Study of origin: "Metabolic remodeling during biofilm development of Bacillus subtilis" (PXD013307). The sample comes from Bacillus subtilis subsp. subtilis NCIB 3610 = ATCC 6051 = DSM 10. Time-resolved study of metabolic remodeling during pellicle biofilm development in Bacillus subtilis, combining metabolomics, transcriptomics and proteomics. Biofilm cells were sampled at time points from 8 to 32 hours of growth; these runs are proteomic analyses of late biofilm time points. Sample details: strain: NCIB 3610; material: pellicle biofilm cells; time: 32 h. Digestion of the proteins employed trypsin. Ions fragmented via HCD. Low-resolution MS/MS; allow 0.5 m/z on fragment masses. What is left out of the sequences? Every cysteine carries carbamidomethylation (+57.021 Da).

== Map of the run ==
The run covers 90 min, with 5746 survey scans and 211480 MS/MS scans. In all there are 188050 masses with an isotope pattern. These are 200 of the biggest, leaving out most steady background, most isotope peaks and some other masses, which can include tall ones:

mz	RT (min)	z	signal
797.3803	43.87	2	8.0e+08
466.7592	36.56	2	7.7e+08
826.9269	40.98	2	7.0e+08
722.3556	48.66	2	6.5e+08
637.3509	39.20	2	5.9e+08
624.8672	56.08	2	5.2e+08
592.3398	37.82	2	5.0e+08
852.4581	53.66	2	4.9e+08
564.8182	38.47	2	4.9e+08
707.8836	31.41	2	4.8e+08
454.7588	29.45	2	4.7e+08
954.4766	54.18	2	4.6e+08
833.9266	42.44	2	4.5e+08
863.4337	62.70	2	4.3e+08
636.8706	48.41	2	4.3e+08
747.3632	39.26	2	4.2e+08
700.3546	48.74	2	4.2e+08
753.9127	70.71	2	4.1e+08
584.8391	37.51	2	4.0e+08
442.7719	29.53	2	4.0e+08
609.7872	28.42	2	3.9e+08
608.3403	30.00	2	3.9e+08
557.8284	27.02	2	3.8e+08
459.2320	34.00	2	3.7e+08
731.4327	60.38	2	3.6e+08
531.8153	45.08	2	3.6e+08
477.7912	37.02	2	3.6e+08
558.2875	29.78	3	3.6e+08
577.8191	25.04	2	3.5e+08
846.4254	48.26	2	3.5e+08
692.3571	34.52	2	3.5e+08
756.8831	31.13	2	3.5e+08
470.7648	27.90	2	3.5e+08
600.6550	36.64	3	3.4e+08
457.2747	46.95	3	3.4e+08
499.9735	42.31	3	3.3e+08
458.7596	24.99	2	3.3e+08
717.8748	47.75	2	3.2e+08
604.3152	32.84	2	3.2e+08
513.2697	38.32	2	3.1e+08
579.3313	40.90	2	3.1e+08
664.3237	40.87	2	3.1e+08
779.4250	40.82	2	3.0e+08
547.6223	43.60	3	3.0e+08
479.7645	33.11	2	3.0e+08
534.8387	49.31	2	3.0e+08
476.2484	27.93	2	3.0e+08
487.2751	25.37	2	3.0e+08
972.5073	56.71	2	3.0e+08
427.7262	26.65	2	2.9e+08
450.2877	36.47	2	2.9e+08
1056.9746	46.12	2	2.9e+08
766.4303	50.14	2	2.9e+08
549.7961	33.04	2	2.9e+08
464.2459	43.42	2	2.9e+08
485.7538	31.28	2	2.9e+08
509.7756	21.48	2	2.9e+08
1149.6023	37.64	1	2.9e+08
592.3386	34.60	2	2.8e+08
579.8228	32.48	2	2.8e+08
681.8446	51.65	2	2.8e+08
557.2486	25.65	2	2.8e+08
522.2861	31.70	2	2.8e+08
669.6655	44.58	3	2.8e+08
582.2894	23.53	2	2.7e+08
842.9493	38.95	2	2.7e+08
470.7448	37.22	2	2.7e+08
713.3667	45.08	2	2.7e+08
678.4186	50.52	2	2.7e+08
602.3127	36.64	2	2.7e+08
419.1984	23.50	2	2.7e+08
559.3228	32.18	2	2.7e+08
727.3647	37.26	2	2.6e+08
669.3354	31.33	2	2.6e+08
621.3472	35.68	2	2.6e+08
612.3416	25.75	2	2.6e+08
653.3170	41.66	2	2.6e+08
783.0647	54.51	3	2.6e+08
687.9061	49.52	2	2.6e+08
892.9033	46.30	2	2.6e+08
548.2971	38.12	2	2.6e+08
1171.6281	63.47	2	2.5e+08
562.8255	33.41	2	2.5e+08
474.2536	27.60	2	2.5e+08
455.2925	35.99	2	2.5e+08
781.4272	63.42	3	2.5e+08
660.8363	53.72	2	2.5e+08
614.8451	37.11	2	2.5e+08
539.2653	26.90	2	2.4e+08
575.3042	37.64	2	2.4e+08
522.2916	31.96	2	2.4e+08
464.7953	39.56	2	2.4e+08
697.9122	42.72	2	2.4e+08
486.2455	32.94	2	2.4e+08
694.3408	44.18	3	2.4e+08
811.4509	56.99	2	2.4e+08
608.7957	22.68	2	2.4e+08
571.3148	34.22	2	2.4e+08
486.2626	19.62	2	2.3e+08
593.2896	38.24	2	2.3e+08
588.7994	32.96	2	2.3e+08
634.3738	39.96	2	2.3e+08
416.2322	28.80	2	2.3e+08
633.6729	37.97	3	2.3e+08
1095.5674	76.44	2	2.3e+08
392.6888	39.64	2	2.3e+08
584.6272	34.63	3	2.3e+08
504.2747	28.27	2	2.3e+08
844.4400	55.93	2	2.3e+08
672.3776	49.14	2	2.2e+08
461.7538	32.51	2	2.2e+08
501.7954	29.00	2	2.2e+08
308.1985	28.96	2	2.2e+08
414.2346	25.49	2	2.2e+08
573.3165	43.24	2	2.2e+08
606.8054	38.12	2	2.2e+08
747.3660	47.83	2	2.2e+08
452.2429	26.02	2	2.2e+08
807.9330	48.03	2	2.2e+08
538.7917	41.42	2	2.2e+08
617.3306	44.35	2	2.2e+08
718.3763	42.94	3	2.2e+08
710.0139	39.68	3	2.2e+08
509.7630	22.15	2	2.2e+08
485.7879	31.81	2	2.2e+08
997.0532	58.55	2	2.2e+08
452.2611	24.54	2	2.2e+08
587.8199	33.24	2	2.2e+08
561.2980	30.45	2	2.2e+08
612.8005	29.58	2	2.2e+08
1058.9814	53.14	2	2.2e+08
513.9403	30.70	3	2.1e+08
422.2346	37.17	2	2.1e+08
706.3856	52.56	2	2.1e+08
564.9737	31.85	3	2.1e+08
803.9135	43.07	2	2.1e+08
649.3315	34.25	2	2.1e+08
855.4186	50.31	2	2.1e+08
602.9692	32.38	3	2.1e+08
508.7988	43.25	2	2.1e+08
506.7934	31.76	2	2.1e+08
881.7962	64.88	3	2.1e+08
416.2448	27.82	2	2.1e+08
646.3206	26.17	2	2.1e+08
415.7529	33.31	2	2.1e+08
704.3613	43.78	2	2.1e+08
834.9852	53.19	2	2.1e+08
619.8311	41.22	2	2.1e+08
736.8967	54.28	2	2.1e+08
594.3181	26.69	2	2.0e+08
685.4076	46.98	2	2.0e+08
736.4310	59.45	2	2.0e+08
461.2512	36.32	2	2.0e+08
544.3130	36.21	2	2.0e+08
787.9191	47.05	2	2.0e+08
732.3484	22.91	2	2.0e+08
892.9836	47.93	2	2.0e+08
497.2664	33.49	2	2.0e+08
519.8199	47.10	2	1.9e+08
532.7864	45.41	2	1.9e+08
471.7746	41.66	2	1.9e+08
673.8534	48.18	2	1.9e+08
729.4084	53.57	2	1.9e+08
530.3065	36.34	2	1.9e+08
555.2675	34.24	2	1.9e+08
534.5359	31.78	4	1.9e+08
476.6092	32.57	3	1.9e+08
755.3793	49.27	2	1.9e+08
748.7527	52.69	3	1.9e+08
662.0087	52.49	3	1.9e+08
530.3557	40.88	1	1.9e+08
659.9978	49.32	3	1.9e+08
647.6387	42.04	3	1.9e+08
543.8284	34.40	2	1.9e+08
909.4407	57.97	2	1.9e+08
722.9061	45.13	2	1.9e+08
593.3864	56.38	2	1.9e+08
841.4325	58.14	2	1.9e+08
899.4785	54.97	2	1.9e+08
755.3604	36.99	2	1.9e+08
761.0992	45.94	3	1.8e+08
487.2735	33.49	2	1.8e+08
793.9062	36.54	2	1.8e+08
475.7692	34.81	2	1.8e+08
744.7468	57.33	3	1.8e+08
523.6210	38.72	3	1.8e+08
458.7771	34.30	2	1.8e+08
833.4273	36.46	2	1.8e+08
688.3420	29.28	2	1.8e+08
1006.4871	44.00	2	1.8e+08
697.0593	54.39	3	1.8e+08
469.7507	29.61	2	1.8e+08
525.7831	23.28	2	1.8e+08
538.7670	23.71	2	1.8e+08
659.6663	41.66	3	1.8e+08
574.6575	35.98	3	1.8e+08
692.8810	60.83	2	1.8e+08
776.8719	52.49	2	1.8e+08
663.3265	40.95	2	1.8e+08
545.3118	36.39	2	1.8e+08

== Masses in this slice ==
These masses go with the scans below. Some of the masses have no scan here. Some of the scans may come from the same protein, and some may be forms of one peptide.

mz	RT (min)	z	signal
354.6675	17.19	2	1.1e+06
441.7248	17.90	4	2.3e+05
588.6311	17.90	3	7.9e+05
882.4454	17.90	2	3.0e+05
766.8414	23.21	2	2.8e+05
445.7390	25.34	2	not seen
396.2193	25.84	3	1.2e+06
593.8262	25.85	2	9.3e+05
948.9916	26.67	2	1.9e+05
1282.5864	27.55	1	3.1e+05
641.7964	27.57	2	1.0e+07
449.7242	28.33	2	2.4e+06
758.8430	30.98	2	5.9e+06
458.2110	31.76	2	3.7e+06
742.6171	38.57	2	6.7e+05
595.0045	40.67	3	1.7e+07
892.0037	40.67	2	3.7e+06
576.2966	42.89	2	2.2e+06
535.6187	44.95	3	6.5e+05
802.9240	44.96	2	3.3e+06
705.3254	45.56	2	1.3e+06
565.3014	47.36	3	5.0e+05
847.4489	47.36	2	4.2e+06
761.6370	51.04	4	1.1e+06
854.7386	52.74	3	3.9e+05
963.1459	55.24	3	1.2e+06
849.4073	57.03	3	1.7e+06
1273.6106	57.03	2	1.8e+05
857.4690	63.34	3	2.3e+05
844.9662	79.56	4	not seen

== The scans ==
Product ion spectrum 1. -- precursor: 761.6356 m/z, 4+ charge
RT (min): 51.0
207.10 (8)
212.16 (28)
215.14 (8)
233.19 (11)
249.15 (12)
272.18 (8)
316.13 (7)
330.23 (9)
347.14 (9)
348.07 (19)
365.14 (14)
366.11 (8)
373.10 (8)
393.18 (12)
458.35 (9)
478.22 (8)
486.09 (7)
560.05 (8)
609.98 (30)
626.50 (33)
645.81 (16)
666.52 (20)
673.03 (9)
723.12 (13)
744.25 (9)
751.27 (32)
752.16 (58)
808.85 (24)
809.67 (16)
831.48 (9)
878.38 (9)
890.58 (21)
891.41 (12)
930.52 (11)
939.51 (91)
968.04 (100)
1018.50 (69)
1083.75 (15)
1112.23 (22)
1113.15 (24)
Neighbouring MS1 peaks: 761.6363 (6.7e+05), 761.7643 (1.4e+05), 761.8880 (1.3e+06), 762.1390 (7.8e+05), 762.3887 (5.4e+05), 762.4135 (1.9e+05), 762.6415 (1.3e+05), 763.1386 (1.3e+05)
Marked peaks: 316.13 [y5²⁺]; 458.35 [y7²⁺ +RE]; 609.98 [y10²⁺ +GMD]; 666.52 [y11²⁺ +L]; 751.27 [y13²⁺ +GI]; 808.85 [y14²⁺ +D]; 890.58 [y15²⁺ +Y]; 626.50 [y16³⁺ +P]; 1018.50 [y18²⁺ +TG]; 1083.75 [y19²⁺ +M]; 1112.23 [y20²⁺ +G]; 393.18 [b4]; 878.38 [b9]; 212.16 [b3-H2O]; 365.14 [a4]; 478.22 [a5]; 723.12 [y12²⁺ or y19³⁺]
Interpretation: GTAYITDVGMTGPYDGILGMDRETIIKR, probability 99%
From: 2',3'-cyclic-nucleotide 2'-phosphodiesterase (ymdB, O31775)

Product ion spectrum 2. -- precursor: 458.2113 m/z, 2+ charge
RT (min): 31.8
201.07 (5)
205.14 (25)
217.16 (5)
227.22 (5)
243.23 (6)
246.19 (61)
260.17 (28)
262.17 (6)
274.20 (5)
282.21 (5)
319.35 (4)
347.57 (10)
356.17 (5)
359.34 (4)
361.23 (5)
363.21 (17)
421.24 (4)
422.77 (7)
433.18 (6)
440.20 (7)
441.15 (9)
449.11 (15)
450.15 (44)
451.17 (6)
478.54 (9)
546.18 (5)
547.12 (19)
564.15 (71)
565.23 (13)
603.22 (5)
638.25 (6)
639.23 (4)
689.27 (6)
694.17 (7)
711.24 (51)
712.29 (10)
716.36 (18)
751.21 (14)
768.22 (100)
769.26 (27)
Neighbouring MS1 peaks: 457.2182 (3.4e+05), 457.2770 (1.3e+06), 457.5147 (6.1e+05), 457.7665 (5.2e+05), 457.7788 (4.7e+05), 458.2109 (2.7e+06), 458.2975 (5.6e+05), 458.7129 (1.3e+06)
Marked peaks: 363.21 [y3 +GMR]; 450.15 [y4 +S]; 564.15 [y5 +N]; 711.24 [y6 +F]; 356.17 [y6²⁺]; 768.22 [y7 +G]; 205.14 [b2 +FG]; 433.18 [y4-NH3]; 546.18 [y5-H2O]; 547.12 [y5-NH3]; 694.17 [y6-NH3]; 751.21 [y7-NH3]; 451.17 [y4 iso1]; 565.23 [y5 iso1]; 712.29 [y6 iso1]; 769.26 [y7 iso1]
Interpretation: FGFNSGMR, probability 99%
From: Uncharacterized protein YdjI (ydjI, O34789)

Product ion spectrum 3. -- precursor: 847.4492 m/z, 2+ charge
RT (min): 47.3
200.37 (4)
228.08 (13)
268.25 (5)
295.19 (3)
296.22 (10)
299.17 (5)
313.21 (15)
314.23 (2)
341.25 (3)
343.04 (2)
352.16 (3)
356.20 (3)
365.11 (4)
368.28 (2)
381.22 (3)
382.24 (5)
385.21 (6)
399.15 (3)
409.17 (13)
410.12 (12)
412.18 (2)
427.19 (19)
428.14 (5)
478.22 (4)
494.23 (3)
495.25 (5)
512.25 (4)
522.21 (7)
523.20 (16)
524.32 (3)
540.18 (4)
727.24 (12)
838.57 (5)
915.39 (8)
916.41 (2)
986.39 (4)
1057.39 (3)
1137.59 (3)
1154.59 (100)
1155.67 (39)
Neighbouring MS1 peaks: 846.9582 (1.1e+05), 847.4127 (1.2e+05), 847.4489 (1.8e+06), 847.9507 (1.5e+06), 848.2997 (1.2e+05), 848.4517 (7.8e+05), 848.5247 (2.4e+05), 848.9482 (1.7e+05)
Marked peaks: 385.21 [y3 +PIR]; 727.24 [y7]; 915.39 [y9 +GM]; 986.39 [y10 +A]; 1057.39 [y11 +A]; 1154.59 [y12 +P]; 313.21 [b3 +QAI]; 427.19 [b4 +N]; 540.18 [b5 +I]; 368.28 [y3-NH3]; 1137.59 [y12-NH3]; 295.19 [b3-H2O]; 296.22 [b3-NH3]; 409.17 [b4-H2O]; 522.21 [b5-H2O]; 523.20 [b5-NH3]; 399.15 [a4]; 512.25 [a5]; 838.57 [parent-H2O²⁺]; 428.14 [b4 iso1]; 524.32 [b5-NH3 iso1]; 916.41 [y9 iso1]; 1155.67 [y12 iso1]
Interpretation: QAINIPAAGMPGGMPIR, probability 99%
From: Uncharacterized protein YdjI (ydjI, O34789)

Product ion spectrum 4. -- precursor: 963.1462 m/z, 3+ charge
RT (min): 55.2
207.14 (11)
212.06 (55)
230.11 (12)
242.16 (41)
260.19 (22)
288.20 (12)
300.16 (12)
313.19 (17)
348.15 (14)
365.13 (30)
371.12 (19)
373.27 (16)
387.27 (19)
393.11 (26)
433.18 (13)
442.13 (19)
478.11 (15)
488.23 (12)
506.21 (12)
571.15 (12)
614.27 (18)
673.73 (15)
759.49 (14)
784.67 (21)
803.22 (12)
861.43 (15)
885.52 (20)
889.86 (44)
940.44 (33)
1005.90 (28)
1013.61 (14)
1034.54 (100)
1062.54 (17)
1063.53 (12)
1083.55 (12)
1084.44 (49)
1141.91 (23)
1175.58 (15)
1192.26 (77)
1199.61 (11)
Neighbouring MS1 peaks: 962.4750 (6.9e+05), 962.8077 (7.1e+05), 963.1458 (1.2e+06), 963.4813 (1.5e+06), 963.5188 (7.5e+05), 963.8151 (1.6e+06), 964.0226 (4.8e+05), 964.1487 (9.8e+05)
Relative to scan 1, the neutral mass is about 156.10 Da lighter. Recurring here: scan 1's b4. Shifted by that mass, divided by the ion's charge: that scan's y18²⁺ to 940.44 (y17²⁺ here), y19²⁺ to 1005.90 (y18²⁺ here).
Marked peaks: 260.19 [y2 +IK]; 373.27 [y3 +I]; 759.49 [y6 +RET]; 1062.54 [y9 +GMD]; 1175.58 [y10 +L]; 889.86 [y16²⁺]; 940.44 [y17²⁺ +T]; 1005.90 [y18²⁺ +M]; 1083.55 [y20²⁺ +VG]; 230.11 [b3 +GTA]; 393.11 [b4 +Y]; 506.21 [b5 +I]; 242.16 [y2-H2O]; 212.06 [b3-H2O]; 488.23 [b5-H2O]; 365.13 [a4]; 861.43 [y15²⁺ or b9-NH3]; 1063.53 [y9 iso1]
Interpretation: GTAYITDVGMTGPYDGILGMDRETIIK, probability 99%
From: 2',3'-cyclic-nucleotide 2'-phosphodiesterase (ymdB, O31775)

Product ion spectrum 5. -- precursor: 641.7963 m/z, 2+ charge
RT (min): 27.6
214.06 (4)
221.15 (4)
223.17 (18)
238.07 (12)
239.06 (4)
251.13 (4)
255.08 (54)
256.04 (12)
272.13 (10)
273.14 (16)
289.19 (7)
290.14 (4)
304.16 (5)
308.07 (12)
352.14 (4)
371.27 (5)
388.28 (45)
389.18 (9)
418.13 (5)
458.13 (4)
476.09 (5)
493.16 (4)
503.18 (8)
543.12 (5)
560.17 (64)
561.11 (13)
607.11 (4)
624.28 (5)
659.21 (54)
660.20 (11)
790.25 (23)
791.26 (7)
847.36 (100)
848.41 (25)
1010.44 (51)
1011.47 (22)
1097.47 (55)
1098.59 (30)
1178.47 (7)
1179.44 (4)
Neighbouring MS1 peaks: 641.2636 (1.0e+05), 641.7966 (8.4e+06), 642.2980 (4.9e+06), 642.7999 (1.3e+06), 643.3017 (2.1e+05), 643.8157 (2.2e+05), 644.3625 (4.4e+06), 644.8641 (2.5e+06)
Marked peaks: 289.19 [y2 +NR]; 388.28 [y3 +V]; 503.18 [y4 +D]; 560.17 [y5 +G]; 659.21 [y6 +V]; 790.25 [y7 +M]; 847.36 [y8 +G]; 1010.44 [y9 +Y]; 1097.47 [y10 +S]; 273.14 [b3 +NAS]; 493.16 [b5 +YG]; 624.28 [b6 +M]; 272.13 [y2-NH3]; 371.27 [y3-NH3]; 543.12 [y5-NH3]; 255.08 [b3-H2O]; 418.13 [b4-H2O]; 476.09 [b5-NH3]; 607.11 [b6-NH3]; 389.18 [y3 iso1]; 561.11 [y5 iso1]; 660.20 [y6 iso1]; 791.26 [y7 iso1]; 848.41 [y8 iso1]; 1011.47 [y9 iso1]; 1098.59 [y10 iso1]
Interpretation: NASYGMVGDVNR, probability 99%
From: Uncharacterized protein YdjI (ydjI, O34789)

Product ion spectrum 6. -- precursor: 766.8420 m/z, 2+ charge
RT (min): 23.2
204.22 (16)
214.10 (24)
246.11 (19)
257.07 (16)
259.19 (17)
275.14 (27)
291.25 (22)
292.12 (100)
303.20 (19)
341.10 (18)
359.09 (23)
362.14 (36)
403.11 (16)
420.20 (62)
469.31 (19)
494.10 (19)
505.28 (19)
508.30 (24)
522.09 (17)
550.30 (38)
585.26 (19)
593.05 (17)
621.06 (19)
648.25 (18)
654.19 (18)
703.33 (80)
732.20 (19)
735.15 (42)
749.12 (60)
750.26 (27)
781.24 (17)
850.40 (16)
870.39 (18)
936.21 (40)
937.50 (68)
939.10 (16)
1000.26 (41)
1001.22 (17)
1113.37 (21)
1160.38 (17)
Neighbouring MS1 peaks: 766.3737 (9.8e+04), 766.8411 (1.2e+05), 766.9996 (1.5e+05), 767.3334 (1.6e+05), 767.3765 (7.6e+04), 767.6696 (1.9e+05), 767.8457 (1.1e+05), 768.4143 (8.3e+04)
Marked peaks: 204.22 [y2 +GK]; 291.25 [y3 +S]; 362.14 [y4 +A]; 550.30 [y6 +GM]; 1000.26 [y10]; 1113.37 [y11 +I]; 292.12 [b2 +YQ]; 420.20 [b3 +Q]; 648.25 [y7-NH3]; 275.14 [b2-NH3]; 403.11 [b3-NH3]; 850.40 [b7-H2O]; 505.28 [a4]; 1001.22 [y10 iso1]
Interpretation: YQQISM(+15.99)TDGMASGK, probability 95%; or YQQISMTDGM(+15.99)ASGK, probability 5%
Same sequence; the site is what is uncertain.
From: Uncharacterized protein YdjI (ydjI, O34789)

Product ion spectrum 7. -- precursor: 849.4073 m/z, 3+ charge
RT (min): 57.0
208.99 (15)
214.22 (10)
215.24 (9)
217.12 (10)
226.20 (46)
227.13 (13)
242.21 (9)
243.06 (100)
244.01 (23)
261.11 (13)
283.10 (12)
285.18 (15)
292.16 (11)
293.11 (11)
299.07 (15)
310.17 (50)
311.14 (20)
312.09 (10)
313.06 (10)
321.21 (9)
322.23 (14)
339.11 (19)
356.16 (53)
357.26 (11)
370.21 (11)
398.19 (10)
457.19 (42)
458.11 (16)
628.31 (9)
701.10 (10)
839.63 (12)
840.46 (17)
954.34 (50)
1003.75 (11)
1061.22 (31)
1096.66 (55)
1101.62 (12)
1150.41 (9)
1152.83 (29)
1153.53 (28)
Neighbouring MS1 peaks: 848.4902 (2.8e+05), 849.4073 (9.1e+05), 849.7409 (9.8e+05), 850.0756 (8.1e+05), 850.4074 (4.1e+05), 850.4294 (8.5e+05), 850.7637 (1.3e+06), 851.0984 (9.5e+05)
Marked peaks: 310.17 [y2 +YK]; 457.19 [y3 +F]; 701.10 [y5 +MI]; 954.34 [y14²⁺]; 1003.75 [y15²⁺ +V]; 1152.83 [y18²⁺ +LAN]; 243.06 [b2 +NQ]; 356.16 [b3 +L]; 292.16 [y2-H2O]; 293.11 [y2-NH3]; 339.11 [b3-NH3]; 357.26 [b3 iso1]; 458.11 [y3 iso1]
Interpretation: NQLANVVEWEEFRDDMIFYK, probability 90%
From: Uncharacterized protein YdjI (ydjI, O34789)

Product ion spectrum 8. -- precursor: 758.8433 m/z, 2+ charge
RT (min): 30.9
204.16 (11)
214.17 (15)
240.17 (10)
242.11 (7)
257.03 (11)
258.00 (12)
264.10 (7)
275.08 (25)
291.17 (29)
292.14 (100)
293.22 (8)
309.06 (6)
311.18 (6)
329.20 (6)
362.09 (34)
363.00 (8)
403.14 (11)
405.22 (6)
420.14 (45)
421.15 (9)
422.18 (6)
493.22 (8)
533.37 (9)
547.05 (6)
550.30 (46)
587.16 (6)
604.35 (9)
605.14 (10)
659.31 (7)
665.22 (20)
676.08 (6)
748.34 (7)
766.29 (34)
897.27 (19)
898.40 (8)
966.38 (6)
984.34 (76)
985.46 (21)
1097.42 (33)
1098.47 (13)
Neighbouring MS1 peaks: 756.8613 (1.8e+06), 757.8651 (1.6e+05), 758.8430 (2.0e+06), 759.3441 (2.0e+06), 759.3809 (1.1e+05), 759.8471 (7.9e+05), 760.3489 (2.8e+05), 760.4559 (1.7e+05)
Against scan 6, the neutral mass is about 16.00 Da lighter. Shared peaks include that scan's b2, b3, y2, y3, y4 and y6. Shifted by that mass: that scan's y10 to 984.34, y11 to 1097.42.
Marked peaks: 204.16 [y2 +GK]; 291.17 [y3 +S]; 362.09 [y4 +A]; 493.22 [y5 +M]; 550.30 [y6 +G]; 665.22 [y7 +D]; 766.29 [y8 +T]; 897.27 [y9 +M]; 984.34 [y10 +S]; 1097.42 [y11 +I]; 292.14 [b2 +YQ]; 420.14 [b3 +Q]; 533.37 [b4 +I]; 748.34 [y8-H2O]; 966.38 [y10-H2O]; 604.35 [y12-H2O²⁺]; 275.08 [b2-NH3]; 403.14 [b3-NH3]; 264.10 [a2]; 363.00 [y4 iso1]; 421.15 [b3 iso1]; 898.40 [y9 iso1]; 985.46 [y10 iso1]; 1098.47 [y11 iso1]
Interpretation: YQQISMTDGMASGK, probability 99%
From: Uncharacterized protein YdjI (ydjI, O34789)

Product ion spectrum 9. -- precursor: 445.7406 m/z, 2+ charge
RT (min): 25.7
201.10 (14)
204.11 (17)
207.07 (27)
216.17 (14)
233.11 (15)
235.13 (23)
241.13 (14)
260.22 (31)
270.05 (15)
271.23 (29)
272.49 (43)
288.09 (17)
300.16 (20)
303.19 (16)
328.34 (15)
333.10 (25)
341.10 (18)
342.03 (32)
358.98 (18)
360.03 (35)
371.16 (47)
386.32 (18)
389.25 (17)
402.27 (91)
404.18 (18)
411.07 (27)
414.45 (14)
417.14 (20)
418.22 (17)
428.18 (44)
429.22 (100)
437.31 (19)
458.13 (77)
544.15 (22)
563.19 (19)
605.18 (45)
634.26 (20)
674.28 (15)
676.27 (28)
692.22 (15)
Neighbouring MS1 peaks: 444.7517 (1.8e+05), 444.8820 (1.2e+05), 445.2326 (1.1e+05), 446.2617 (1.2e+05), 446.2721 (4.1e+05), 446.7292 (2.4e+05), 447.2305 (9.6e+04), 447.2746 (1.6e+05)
Marked peaks: no ion series assigned
Interpretation: unassigned

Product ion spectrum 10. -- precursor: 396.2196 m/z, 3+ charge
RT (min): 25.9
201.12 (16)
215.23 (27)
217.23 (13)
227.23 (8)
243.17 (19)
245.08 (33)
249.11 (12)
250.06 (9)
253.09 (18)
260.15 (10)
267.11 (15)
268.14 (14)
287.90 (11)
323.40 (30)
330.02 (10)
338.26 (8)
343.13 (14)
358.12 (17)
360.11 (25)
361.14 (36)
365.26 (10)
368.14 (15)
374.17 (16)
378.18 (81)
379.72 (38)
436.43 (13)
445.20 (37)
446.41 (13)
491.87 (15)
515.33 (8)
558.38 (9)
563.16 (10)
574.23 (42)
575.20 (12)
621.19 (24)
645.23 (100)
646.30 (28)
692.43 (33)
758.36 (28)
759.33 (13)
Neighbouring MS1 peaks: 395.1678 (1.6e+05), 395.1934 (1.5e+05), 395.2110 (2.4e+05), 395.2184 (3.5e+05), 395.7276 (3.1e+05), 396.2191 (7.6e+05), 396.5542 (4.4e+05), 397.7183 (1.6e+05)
Marked peaks: 374.17 [y3 +AKR]; 445.20 [y4 +A]; 574.23 [y5 +E]; 645.23 [y6 +A]; 323.40 [y6²⁺]; 758.36 [y7 +I]; 379.72 [y7²⁺]; 436.43 [y8²⁺ +L]; 558.38 [y10²⁺ +DE]; 287.90 [y5²⁺ or a3]; 575.20 [y5 iso1]; 646.30 [y6 iso1]; 759.33 [y7 iso1]
Interpretation: ADELIAEAAKR, probability 99%
From: 2',3'-cyclic-nucleotide 2'-phosphodiesterase (ymdB, O31775)

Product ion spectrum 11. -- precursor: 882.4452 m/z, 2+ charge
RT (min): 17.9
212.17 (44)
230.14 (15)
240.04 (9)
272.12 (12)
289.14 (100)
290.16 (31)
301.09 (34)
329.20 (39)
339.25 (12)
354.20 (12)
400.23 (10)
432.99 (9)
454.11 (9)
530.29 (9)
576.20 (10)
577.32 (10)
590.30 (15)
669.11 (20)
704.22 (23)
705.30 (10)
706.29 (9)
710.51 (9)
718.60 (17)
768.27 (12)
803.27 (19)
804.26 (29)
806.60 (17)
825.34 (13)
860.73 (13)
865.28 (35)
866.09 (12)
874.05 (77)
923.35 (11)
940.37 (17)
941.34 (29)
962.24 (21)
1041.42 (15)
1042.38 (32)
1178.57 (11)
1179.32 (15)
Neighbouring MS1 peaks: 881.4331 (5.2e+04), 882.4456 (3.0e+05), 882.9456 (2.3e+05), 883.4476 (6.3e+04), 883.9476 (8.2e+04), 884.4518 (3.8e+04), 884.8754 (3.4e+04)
Marked peaks: 289.14 [y2 +NR]; 576.20 [y5 +TAD]; 704.22 [y6 +Q]; 803.27 [y7 +V]; 940.37 [y8 +H]; 1041.42 [y9 +T]; 1178.57 [y10 +H]; 718.60 [y13²⁺ +VGT]; 230.14 [b3 +ASA]; 329.20 [b4 +V]; 272.12 [y2-NH3]; 923.35 [y8-NH3]; 212.17 [b3-H2O]; 1042.38 [b11-H2O]; 301.09 [a4]; 400.23 [a5]
Interpretation: ASAVVGTHTHVQTADNR, probability 99%
From: 2',3'-cyclic-nucleotide 2'-phosphodiesterase (ymdB, O31775)

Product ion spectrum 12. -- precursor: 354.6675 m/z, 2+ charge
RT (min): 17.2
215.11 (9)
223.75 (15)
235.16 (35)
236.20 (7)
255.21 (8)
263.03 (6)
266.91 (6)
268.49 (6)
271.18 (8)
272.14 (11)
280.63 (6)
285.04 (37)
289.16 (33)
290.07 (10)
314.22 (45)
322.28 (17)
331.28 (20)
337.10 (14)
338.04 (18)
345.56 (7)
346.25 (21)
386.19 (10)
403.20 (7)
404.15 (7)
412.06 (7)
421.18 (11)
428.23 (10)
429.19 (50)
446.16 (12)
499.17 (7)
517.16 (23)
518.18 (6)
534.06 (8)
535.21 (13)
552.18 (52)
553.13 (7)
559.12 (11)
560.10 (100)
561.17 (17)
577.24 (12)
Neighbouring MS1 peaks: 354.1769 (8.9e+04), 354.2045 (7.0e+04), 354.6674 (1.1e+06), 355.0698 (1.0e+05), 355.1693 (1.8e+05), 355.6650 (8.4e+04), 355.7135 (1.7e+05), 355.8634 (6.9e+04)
Marked peaks: no ion series assigned
Interpretation: none found

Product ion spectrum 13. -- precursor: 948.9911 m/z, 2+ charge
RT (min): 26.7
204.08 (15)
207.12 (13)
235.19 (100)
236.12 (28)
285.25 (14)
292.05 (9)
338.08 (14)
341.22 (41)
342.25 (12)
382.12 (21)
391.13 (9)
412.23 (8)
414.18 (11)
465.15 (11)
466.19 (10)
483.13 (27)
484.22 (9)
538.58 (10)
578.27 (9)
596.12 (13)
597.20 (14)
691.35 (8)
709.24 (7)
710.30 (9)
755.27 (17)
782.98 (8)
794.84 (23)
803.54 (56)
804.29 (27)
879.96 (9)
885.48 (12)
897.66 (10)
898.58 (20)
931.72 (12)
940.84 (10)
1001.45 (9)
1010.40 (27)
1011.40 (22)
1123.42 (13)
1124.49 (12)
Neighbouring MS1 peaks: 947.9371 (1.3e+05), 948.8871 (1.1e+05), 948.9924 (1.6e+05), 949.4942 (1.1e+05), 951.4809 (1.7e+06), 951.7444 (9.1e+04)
Marked peaks: 204.08 [y2 +GK]; 341.22 [y3 +H]; 412.23 [y4 +A]; 483.13 [y5 +A]; 597.20 [y6 +N]; 1010.40 [y10]; 1123.42 [y11 +I]; 755.27 [y14²⁺ +HFT]; 803.54 [y15²⁺ +P]; 292.05 [b2 +YK]; 465.15 [y5-H2O]; 709.24 [y7-NH3]; 484.22 [y5 iso1]; 1124.49 [y11 iso1]
Interpretation: YKPHFTIINGENAAHGK, probability 99%
From: 2',3'-cyclic-nucleotide 2'-phosphodiesterase (ymdB, O31775)

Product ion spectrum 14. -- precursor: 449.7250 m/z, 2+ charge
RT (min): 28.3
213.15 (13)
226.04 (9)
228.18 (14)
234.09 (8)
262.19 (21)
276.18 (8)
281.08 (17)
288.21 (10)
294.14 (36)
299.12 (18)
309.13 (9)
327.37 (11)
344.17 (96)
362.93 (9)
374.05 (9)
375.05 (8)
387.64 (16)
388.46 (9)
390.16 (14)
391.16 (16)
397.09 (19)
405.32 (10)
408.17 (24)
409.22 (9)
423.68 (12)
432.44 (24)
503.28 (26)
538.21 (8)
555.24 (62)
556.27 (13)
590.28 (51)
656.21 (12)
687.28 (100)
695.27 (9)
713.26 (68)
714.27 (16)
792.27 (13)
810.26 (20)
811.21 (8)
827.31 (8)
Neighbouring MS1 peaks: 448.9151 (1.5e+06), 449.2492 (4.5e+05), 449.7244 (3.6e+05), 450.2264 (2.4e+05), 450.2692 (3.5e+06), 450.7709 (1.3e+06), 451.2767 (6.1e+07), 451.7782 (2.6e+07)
Marked peaks: 294.14 [y2 +FK]; 408.17 [y3 +N]; 555.24 [y4 +F]; 656.21 [y5 +T]; 713.26 [y6 +G]; 827.31 [y7 +N]; 344.17 [b4]; 276.18 [y2-H2O]; 390.16 [y3-H2O]; 391.16 [y3-NH3]; 538.21 [y4-NH3]; 695.27 [y6-H2O]; 226.04 [b3-NH3]; 409.22 [y3 iso1]; 556.27 [y4 iso1]; 714.27 [y6 iso1]
Interpretation: ANGTFNFK, probability 99%
From: Uncharacterized protein YdjI (ydjI, O34789)

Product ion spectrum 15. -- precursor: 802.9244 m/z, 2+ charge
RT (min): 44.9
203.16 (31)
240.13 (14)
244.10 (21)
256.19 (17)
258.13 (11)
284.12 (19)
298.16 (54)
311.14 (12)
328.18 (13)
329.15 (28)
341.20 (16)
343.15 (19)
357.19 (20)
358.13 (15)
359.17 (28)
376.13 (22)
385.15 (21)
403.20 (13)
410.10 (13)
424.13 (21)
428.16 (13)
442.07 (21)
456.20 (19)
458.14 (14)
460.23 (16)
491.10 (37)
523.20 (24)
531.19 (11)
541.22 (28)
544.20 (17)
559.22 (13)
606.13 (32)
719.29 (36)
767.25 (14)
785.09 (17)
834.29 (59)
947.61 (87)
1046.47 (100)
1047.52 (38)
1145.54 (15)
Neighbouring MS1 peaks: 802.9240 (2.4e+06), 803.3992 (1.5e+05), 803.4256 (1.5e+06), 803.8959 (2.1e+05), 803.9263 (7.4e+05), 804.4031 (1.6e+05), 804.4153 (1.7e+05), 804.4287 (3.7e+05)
Marked peaks: 376.13 [y3 +QTK]; 491.10 [y4 +D]; 606.13 [y5 +D]; 719.29 [y6 +I]; 834.29 [y7 +D]; 947.61 [y8 +I]; 1046.47 [y9 +V]; 1145.54 [y10 +V]; 203.16 [b2 +TT]; 403.20 [b4 +LS]; 460.23 [b5 +G]; 559.22 [b6 +V]; 359.17 [y3-NH3]; 298.16 [b3-H2O]; 385.15 [b4-H2O]; 442.07 [b5-H2O]; 541.22 [b6-H2O]; 531.19 [a6]; 1047.52 [y9 iso1]
Interpretation: TTLSGVVIDIDDQTK, probability 99%
From: 2',3'-cyclic-nucleotide 2'-phosphodiesterase (ymdB, O31775)

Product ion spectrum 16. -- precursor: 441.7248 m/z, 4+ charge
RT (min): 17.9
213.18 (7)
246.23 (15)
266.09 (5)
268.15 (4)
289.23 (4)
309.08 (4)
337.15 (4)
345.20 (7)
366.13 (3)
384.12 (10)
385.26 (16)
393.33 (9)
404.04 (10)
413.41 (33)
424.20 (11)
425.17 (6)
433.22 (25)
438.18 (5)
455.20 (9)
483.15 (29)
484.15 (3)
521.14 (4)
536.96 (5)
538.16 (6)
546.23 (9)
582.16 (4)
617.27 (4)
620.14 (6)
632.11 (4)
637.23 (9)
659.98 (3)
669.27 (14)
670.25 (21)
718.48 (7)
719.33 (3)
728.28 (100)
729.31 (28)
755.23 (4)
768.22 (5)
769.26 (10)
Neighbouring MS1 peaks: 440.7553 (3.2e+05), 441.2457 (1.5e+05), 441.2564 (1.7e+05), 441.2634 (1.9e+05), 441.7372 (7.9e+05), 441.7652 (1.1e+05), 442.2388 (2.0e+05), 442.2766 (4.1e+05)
Marked peaks: 289.23 [y2 +NR]; 404.04 [y3 +D]; 669.27 [y12²⁺]; 718.48 [y13²⁺ +V]
Interpretation: ASAVVGTHTHVQTADNR, probability 90%
From: 2',3'-cyclic-nucleotide 2'-phosphodiesterase (ymdB, O31775)

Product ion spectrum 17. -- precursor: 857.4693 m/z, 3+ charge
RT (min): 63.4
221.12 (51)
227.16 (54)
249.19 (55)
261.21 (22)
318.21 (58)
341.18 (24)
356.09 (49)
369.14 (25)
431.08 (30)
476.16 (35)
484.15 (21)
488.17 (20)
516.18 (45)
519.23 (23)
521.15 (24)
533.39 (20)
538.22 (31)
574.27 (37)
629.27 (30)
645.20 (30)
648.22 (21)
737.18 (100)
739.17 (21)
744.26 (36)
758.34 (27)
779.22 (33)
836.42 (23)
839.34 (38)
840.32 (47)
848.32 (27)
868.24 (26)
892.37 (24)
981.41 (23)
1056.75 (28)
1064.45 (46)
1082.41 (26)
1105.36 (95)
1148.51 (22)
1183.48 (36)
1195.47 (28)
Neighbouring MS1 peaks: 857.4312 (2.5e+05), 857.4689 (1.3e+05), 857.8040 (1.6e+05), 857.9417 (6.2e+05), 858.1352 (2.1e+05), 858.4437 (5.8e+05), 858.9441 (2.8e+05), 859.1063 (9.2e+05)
Against scan 10, the neutral mass is about 1383.75 Da heavier. Shared peaks include scan 10's y5, y6 and y7.
Marked peaks: 574.27 [y5]; 645.20 [y6 +A]; 758.34 [y7 +I]; 836.42 [y15²⁺]; 1056.75 [y19²⁺]; 1105.36 [y20²⁺ +P]; 737.18 [y20³⁺]; 249.19 [b2 +TF]; 356.09 [y3-H2O]; 538.22 [b5-H2O]; 221.12 [a2]
Interpretation: TFLPPLDDPFLKADELIAEAAKR, probability 90%
From: 2',3'-cyclic-nucleotide 2'-phosphodiesterase (ymdB, O31775)

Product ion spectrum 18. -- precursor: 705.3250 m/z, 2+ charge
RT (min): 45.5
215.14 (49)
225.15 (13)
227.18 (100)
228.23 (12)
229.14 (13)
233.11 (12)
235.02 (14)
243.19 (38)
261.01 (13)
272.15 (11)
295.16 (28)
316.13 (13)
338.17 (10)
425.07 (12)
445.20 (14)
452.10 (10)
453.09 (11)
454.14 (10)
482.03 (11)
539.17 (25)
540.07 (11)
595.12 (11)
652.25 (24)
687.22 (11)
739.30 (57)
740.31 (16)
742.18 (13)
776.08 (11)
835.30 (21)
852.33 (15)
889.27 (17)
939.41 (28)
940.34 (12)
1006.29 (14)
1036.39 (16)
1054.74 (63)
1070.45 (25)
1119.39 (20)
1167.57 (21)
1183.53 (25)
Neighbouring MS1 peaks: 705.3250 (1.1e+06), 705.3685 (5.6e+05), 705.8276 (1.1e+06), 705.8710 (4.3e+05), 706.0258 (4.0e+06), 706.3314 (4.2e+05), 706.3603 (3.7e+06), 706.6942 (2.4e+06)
Marked peaks: 295.16 [y2 +FE]; 1070.45 [y8]; 1183.53 [y9 +I]; 227.18 [b2 +IL]
Interpretation: ILINDDHM(+15.99)FFE, probability 90%
From: 2',3'-cyclic-nucleotide 2'-phosphodiesterase (ymdB, O31775)

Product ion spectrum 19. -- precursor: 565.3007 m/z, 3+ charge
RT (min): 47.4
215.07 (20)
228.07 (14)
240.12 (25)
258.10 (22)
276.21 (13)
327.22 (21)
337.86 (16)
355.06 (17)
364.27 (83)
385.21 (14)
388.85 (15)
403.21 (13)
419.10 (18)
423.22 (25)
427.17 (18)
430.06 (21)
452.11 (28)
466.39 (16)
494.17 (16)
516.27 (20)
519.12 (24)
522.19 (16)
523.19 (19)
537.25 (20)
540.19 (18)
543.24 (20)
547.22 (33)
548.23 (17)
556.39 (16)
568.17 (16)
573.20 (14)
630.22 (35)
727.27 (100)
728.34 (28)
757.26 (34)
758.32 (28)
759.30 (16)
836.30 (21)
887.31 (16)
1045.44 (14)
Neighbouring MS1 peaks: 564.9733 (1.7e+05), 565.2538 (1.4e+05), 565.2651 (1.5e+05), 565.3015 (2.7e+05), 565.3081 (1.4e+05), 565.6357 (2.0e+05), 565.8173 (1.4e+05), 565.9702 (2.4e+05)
The same neutral mass as scan 3, in a different charge state and at about the same time. Shared peaks include that scan's b4, b5, y3 and y7.
Marked peaks: 385.21 [y3 +PIR]; 516.27 [y4 +M]; 573.20 [y5 +G]; 630.22 [y6 +G]; 727.27 [y7 +P]; 364.27 [y7²⁺]; 430.06 [y8²⁺ +M]; 494.17 [y10²⁺ +AG]; 427.17 [b4]; 540.19 [b5 +I]; 836.30 [b9]; 419.10 [b9²⁺]; 522.19 [b5-H2O]; 523.19 [b5-NH3]; 728.34 [y7 iso1]
Interpretation: QAINIPAAGMPGGMPIR, probability 99%
From: Uncharacterized protein YdjI (ydjI, O34789)

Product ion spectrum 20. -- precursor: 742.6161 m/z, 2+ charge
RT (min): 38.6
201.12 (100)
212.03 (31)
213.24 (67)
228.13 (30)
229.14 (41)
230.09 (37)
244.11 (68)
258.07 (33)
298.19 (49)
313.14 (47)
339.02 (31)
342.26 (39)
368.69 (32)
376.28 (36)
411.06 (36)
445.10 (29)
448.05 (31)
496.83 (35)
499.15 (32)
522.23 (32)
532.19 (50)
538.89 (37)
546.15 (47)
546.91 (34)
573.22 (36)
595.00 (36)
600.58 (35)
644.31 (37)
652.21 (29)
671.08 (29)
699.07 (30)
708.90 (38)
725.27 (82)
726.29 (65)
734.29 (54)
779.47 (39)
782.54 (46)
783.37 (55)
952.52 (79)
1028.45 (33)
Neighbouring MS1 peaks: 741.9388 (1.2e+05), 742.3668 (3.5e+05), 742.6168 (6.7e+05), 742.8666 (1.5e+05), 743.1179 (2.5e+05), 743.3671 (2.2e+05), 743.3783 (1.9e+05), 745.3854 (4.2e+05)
Marked peaks: no ion series assigned
Interpretation: unknown

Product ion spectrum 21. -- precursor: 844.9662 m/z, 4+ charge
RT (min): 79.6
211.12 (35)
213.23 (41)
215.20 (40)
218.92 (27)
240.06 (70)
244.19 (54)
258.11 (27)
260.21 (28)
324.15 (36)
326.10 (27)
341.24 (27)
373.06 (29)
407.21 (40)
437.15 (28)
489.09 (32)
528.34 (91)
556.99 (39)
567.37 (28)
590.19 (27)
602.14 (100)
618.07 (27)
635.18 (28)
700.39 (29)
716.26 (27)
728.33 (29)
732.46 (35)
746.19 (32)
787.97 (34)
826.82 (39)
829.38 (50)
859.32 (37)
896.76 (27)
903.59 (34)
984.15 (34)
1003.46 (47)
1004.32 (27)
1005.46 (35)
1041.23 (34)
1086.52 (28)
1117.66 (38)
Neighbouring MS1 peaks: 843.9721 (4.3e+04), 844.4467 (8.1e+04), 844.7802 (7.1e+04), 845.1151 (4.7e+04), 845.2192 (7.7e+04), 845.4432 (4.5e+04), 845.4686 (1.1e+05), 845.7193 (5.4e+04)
Marked peaks: no ion series assigned
Interpretation: none found

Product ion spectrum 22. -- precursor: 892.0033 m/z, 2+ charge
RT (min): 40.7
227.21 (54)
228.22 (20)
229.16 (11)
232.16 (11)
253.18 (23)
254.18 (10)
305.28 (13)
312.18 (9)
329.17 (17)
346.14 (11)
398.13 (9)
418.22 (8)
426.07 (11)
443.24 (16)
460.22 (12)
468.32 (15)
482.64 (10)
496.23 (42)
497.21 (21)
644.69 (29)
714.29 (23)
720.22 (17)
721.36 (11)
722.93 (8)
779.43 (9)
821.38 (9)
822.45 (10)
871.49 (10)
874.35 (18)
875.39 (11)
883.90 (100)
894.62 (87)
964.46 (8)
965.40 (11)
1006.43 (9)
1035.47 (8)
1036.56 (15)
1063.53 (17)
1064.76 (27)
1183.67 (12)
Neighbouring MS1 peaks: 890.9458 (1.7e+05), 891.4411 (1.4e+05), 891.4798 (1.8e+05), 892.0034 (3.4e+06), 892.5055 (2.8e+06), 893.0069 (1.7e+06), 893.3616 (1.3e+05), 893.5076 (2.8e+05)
Marked peaks: 232.16 [y2 +GR]; 346.14 [y3 +N]; 460.22 [y4 +N]; 720.22 [y6 +FL]; 227.21 [b2 +LI]; 496.23 [b4 +IR]; 964.46 [b9]; 1063.53 [b10 +V]; 329.17 [y3-NH3]; 443.24 [y4-NH3]; 312.18 [a3]; 468.32 [a4]; 883.90 [parent-NH3²⁺]
Interpretation: LIIRPGQDAVFLNNGR, probability 90%
From: Uncharacterized protein YdjI (ydjI, O34789)

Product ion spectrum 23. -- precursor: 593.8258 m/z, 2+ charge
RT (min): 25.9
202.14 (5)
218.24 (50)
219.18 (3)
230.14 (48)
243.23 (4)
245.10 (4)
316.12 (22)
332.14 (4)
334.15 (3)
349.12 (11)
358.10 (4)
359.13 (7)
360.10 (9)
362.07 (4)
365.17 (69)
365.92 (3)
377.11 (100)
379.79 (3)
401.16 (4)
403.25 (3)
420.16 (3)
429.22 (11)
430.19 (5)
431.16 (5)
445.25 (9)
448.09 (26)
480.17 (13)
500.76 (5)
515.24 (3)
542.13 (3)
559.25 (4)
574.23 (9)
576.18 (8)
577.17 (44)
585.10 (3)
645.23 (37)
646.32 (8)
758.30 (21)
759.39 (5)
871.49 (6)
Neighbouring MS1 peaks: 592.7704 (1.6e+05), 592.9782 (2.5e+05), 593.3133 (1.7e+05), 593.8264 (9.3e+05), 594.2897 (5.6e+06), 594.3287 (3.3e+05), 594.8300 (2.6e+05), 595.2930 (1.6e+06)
The same neutral mass as scan 10, in a different charge state and at about the same time. The peaks in common include that scan's y4, y5, y6, y7 and y7²⁺.
Marked peaks: 445.25 [y4]; 574.23 [y5 +E]; 645.23 [y6 +A]; 758.30 [y7 +I]; 379.79 [y7²⁺]; 871.49 [y8 +L]; 500.76 [y9²⁺ +E]; 316.12 [b3 +ADE]; 429.22 [b4 +L]; 542.13 [b5 +I]; 401.16 [a4]; 646.32 [y6 iso1]; 759.39 [y7 iso1]
Interpretation: ADELIAEAAKR, probability 99%
From: 2',3'-cyclic-nucleotide 2'-phosphodiesterase (ymdB, O31775)

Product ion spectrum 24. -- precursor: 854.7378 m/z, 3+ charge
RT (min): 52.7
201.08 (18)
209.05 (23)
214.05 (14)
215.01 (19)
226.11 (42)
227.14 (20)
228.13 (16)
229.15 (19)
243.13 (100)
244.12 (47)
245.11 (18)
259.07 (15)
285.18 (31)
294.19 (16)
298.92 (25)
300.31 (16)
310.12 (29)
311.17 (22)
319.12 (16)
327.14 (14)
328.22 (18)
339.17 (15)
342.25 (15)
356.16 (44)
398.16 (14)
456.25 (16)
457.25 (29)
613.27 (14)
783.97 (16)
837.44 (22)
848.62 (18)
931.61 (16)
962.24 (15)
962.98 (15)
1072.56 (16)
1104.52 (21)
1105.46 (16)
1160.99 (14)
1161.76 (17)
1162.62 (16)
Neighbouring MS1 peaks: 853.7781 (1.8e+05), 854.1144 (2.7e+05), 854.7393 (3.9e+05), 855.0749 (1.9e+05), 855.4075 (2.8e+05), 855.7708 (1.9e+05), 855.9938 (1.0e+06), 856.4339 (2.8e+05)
Against scan 7, the neutral mass is about 15.99 Da heavier. Shared peaks include scan 7's b2, b3, y2 and y3. Moved by the same mass, divided by the ion's charge: scan 7's y14²⁺ to 962.24, y18²⁺ to 1160.99.
Marked peaks: 310.12 [y2 +YK]; 457.25 [y3 +F]; 229.15 [y3²⁺]; 962.24 [y14²⁺]; 1160.99 [y18²⁺]; 243.13 [b2 +NQ]; 356.16 [b3 +L]; 226.11 [b2-NH3]; 339.17 [b3-NH3]; 215.01 [a2]; 328.22 [a3]
Interpretation: NQLANVVEWEEFRDDM(+15.99)IFYK, probability 90%
From: Uncharacterized protein YdjI (ydjI, O34789)

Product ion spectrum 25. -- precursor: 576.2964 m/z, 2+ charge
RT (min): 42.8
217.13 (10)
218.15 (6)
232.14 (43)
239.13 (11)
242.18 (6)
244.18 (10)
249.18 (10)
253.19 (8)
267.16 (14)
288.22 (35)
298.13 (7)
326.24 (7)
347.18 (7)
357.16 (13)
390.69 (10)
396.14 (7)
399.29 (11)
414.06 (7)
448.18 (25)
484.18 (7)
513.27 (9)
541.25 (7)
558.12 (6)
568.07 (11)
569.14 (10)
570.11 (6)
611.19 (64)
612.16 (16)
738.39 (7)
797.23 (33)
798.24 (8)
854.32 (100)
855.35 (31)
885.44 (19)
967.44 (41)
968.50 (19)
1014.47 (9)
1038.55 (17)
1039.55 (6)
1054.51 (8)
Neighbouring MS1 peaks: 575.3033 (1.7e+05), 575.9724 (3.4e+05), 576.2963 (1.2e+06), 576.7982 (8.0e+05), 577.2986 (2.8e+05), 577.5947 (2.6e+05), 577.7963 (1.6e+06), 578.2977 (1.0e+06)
Marked peaks: 232.14 [y2 +GR]; 347.18 [y3 +D]; 448.18 [y4 +T]; 611.19 [y5 +Y]; 797.23 [y6 +W]; 399.29 [y6²⁺]; 854.32 [y7 +G]; 967.44 [y8 +L]; 484.18 [y8²⁺]; 1038.55 [y9 +A]; 298.13 [b3 +LAL]; 541.25 [b5 +GW]; 513.27 [a5]; 568.07 [parent-NH3²⁺]; 612.16 [y5 iso1]; 798.24 [y6 iso1]; 855.35 [y7 iso1]; 968.50 [y8 iso1]; 1039.55 [y9 iso1]
Interpretation: LALGWYTDGR, probability 99%
From: 2',3'-cyclic-nucleotide 2'-phosphodiesterase (ymdB, O31775)

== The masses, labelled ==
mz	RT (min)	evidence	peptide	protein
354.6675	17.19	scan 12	not assigned	-
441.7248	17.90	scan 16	ASAVVGTHTHVQTADNR	ymdB
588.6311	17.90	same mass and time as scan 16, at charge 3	ASAVVGTHTHVQTADNR	ymdB
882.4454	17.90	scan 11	ASAVVGTHTHVQTADNR	ymdB
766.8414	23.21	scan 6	YQQISM(+15.99)TDGMASGK (site uncertain)	ydjI
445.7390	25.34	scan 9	not assigned	-
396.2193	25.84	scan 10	ADELIAEAAKR	ymdB
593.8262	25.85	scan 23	ADELIAEAAKR	ymdB
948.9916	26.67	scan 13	YKPHFTIINGENAAHGK	ymdB
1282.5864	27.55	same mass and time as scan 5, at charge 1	NASYGMVGDVNR	ydjI
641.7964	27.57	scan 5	NASYGMVGDVNR	ydjI
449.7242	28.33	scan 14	ANGTFNFK	ydjI
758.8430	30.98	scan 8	YQQISMTDGMASGK	ydjI
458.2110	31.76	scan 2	FGFNSGMR	ydjI
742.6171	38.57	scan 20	not assigned	-
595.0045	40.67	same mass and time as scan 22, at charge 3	LIIRPGQDAVFLNNGR	ydjI
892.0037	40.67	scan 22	LIIRPGQDAVFLNNGR	ydjI
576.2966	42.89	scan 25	LALGWYTDGR	ymdB
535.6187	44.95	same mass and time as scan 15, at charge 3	TTLSGVVIDIDDQTK	ymdB
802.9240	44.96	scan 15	TTLSGVVIDIDDQTK	ymdB
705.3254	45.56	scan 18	ILINDDHM(+15.99)FFE	ymdB
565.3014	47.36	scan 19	QAINIPAAGMPGGMPIR	ydjI
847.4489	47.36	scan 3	QAINIPAAGMPGGMPIR	ydjI
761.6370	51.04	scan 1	GTAYITDVGMTGPYDGILGMDRETIIKR	ymdB
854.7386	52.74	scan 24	NQLANVVEWEEFRDDM(+15.99)IFYK	ydjI
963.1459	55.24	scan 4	GTAYITDVGMTGPYDGILGMDRETIIK	ymdB
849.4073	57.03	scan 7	NQLANVVEWEEFRDDMIFYK	ydjI
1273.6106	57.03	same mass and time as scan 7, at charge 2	NQLANVVEWEEFRDDMIFYK	ydjI
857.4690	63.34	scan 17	TFLPPLDDPFLKADELIAEAAKR	ymdB
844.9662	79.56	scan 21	not assigned	-

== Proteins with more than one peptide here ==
- Scans 1, 4, 10, 11, 13, 15, 16, 17, 18, 23 and 25: 9 peptides of 2',3'-cyclic-nucleotide 2'-phosphodiesterase (ymdB, O31775). These scans cover residues 29-45, 119-141, 158-184, 189-216, 232-246 and 254-264 of its 264 residues.
- Scans 2, 3, 5, 6, 7, 8, 14, 19, 22 and 24: 7 peptides of Uncharacterized protein YdjI (ydjI, O34789). These scans cover residues 6-25, 37-52, 81-88, 107-131 and 227-252 of its 323 residues.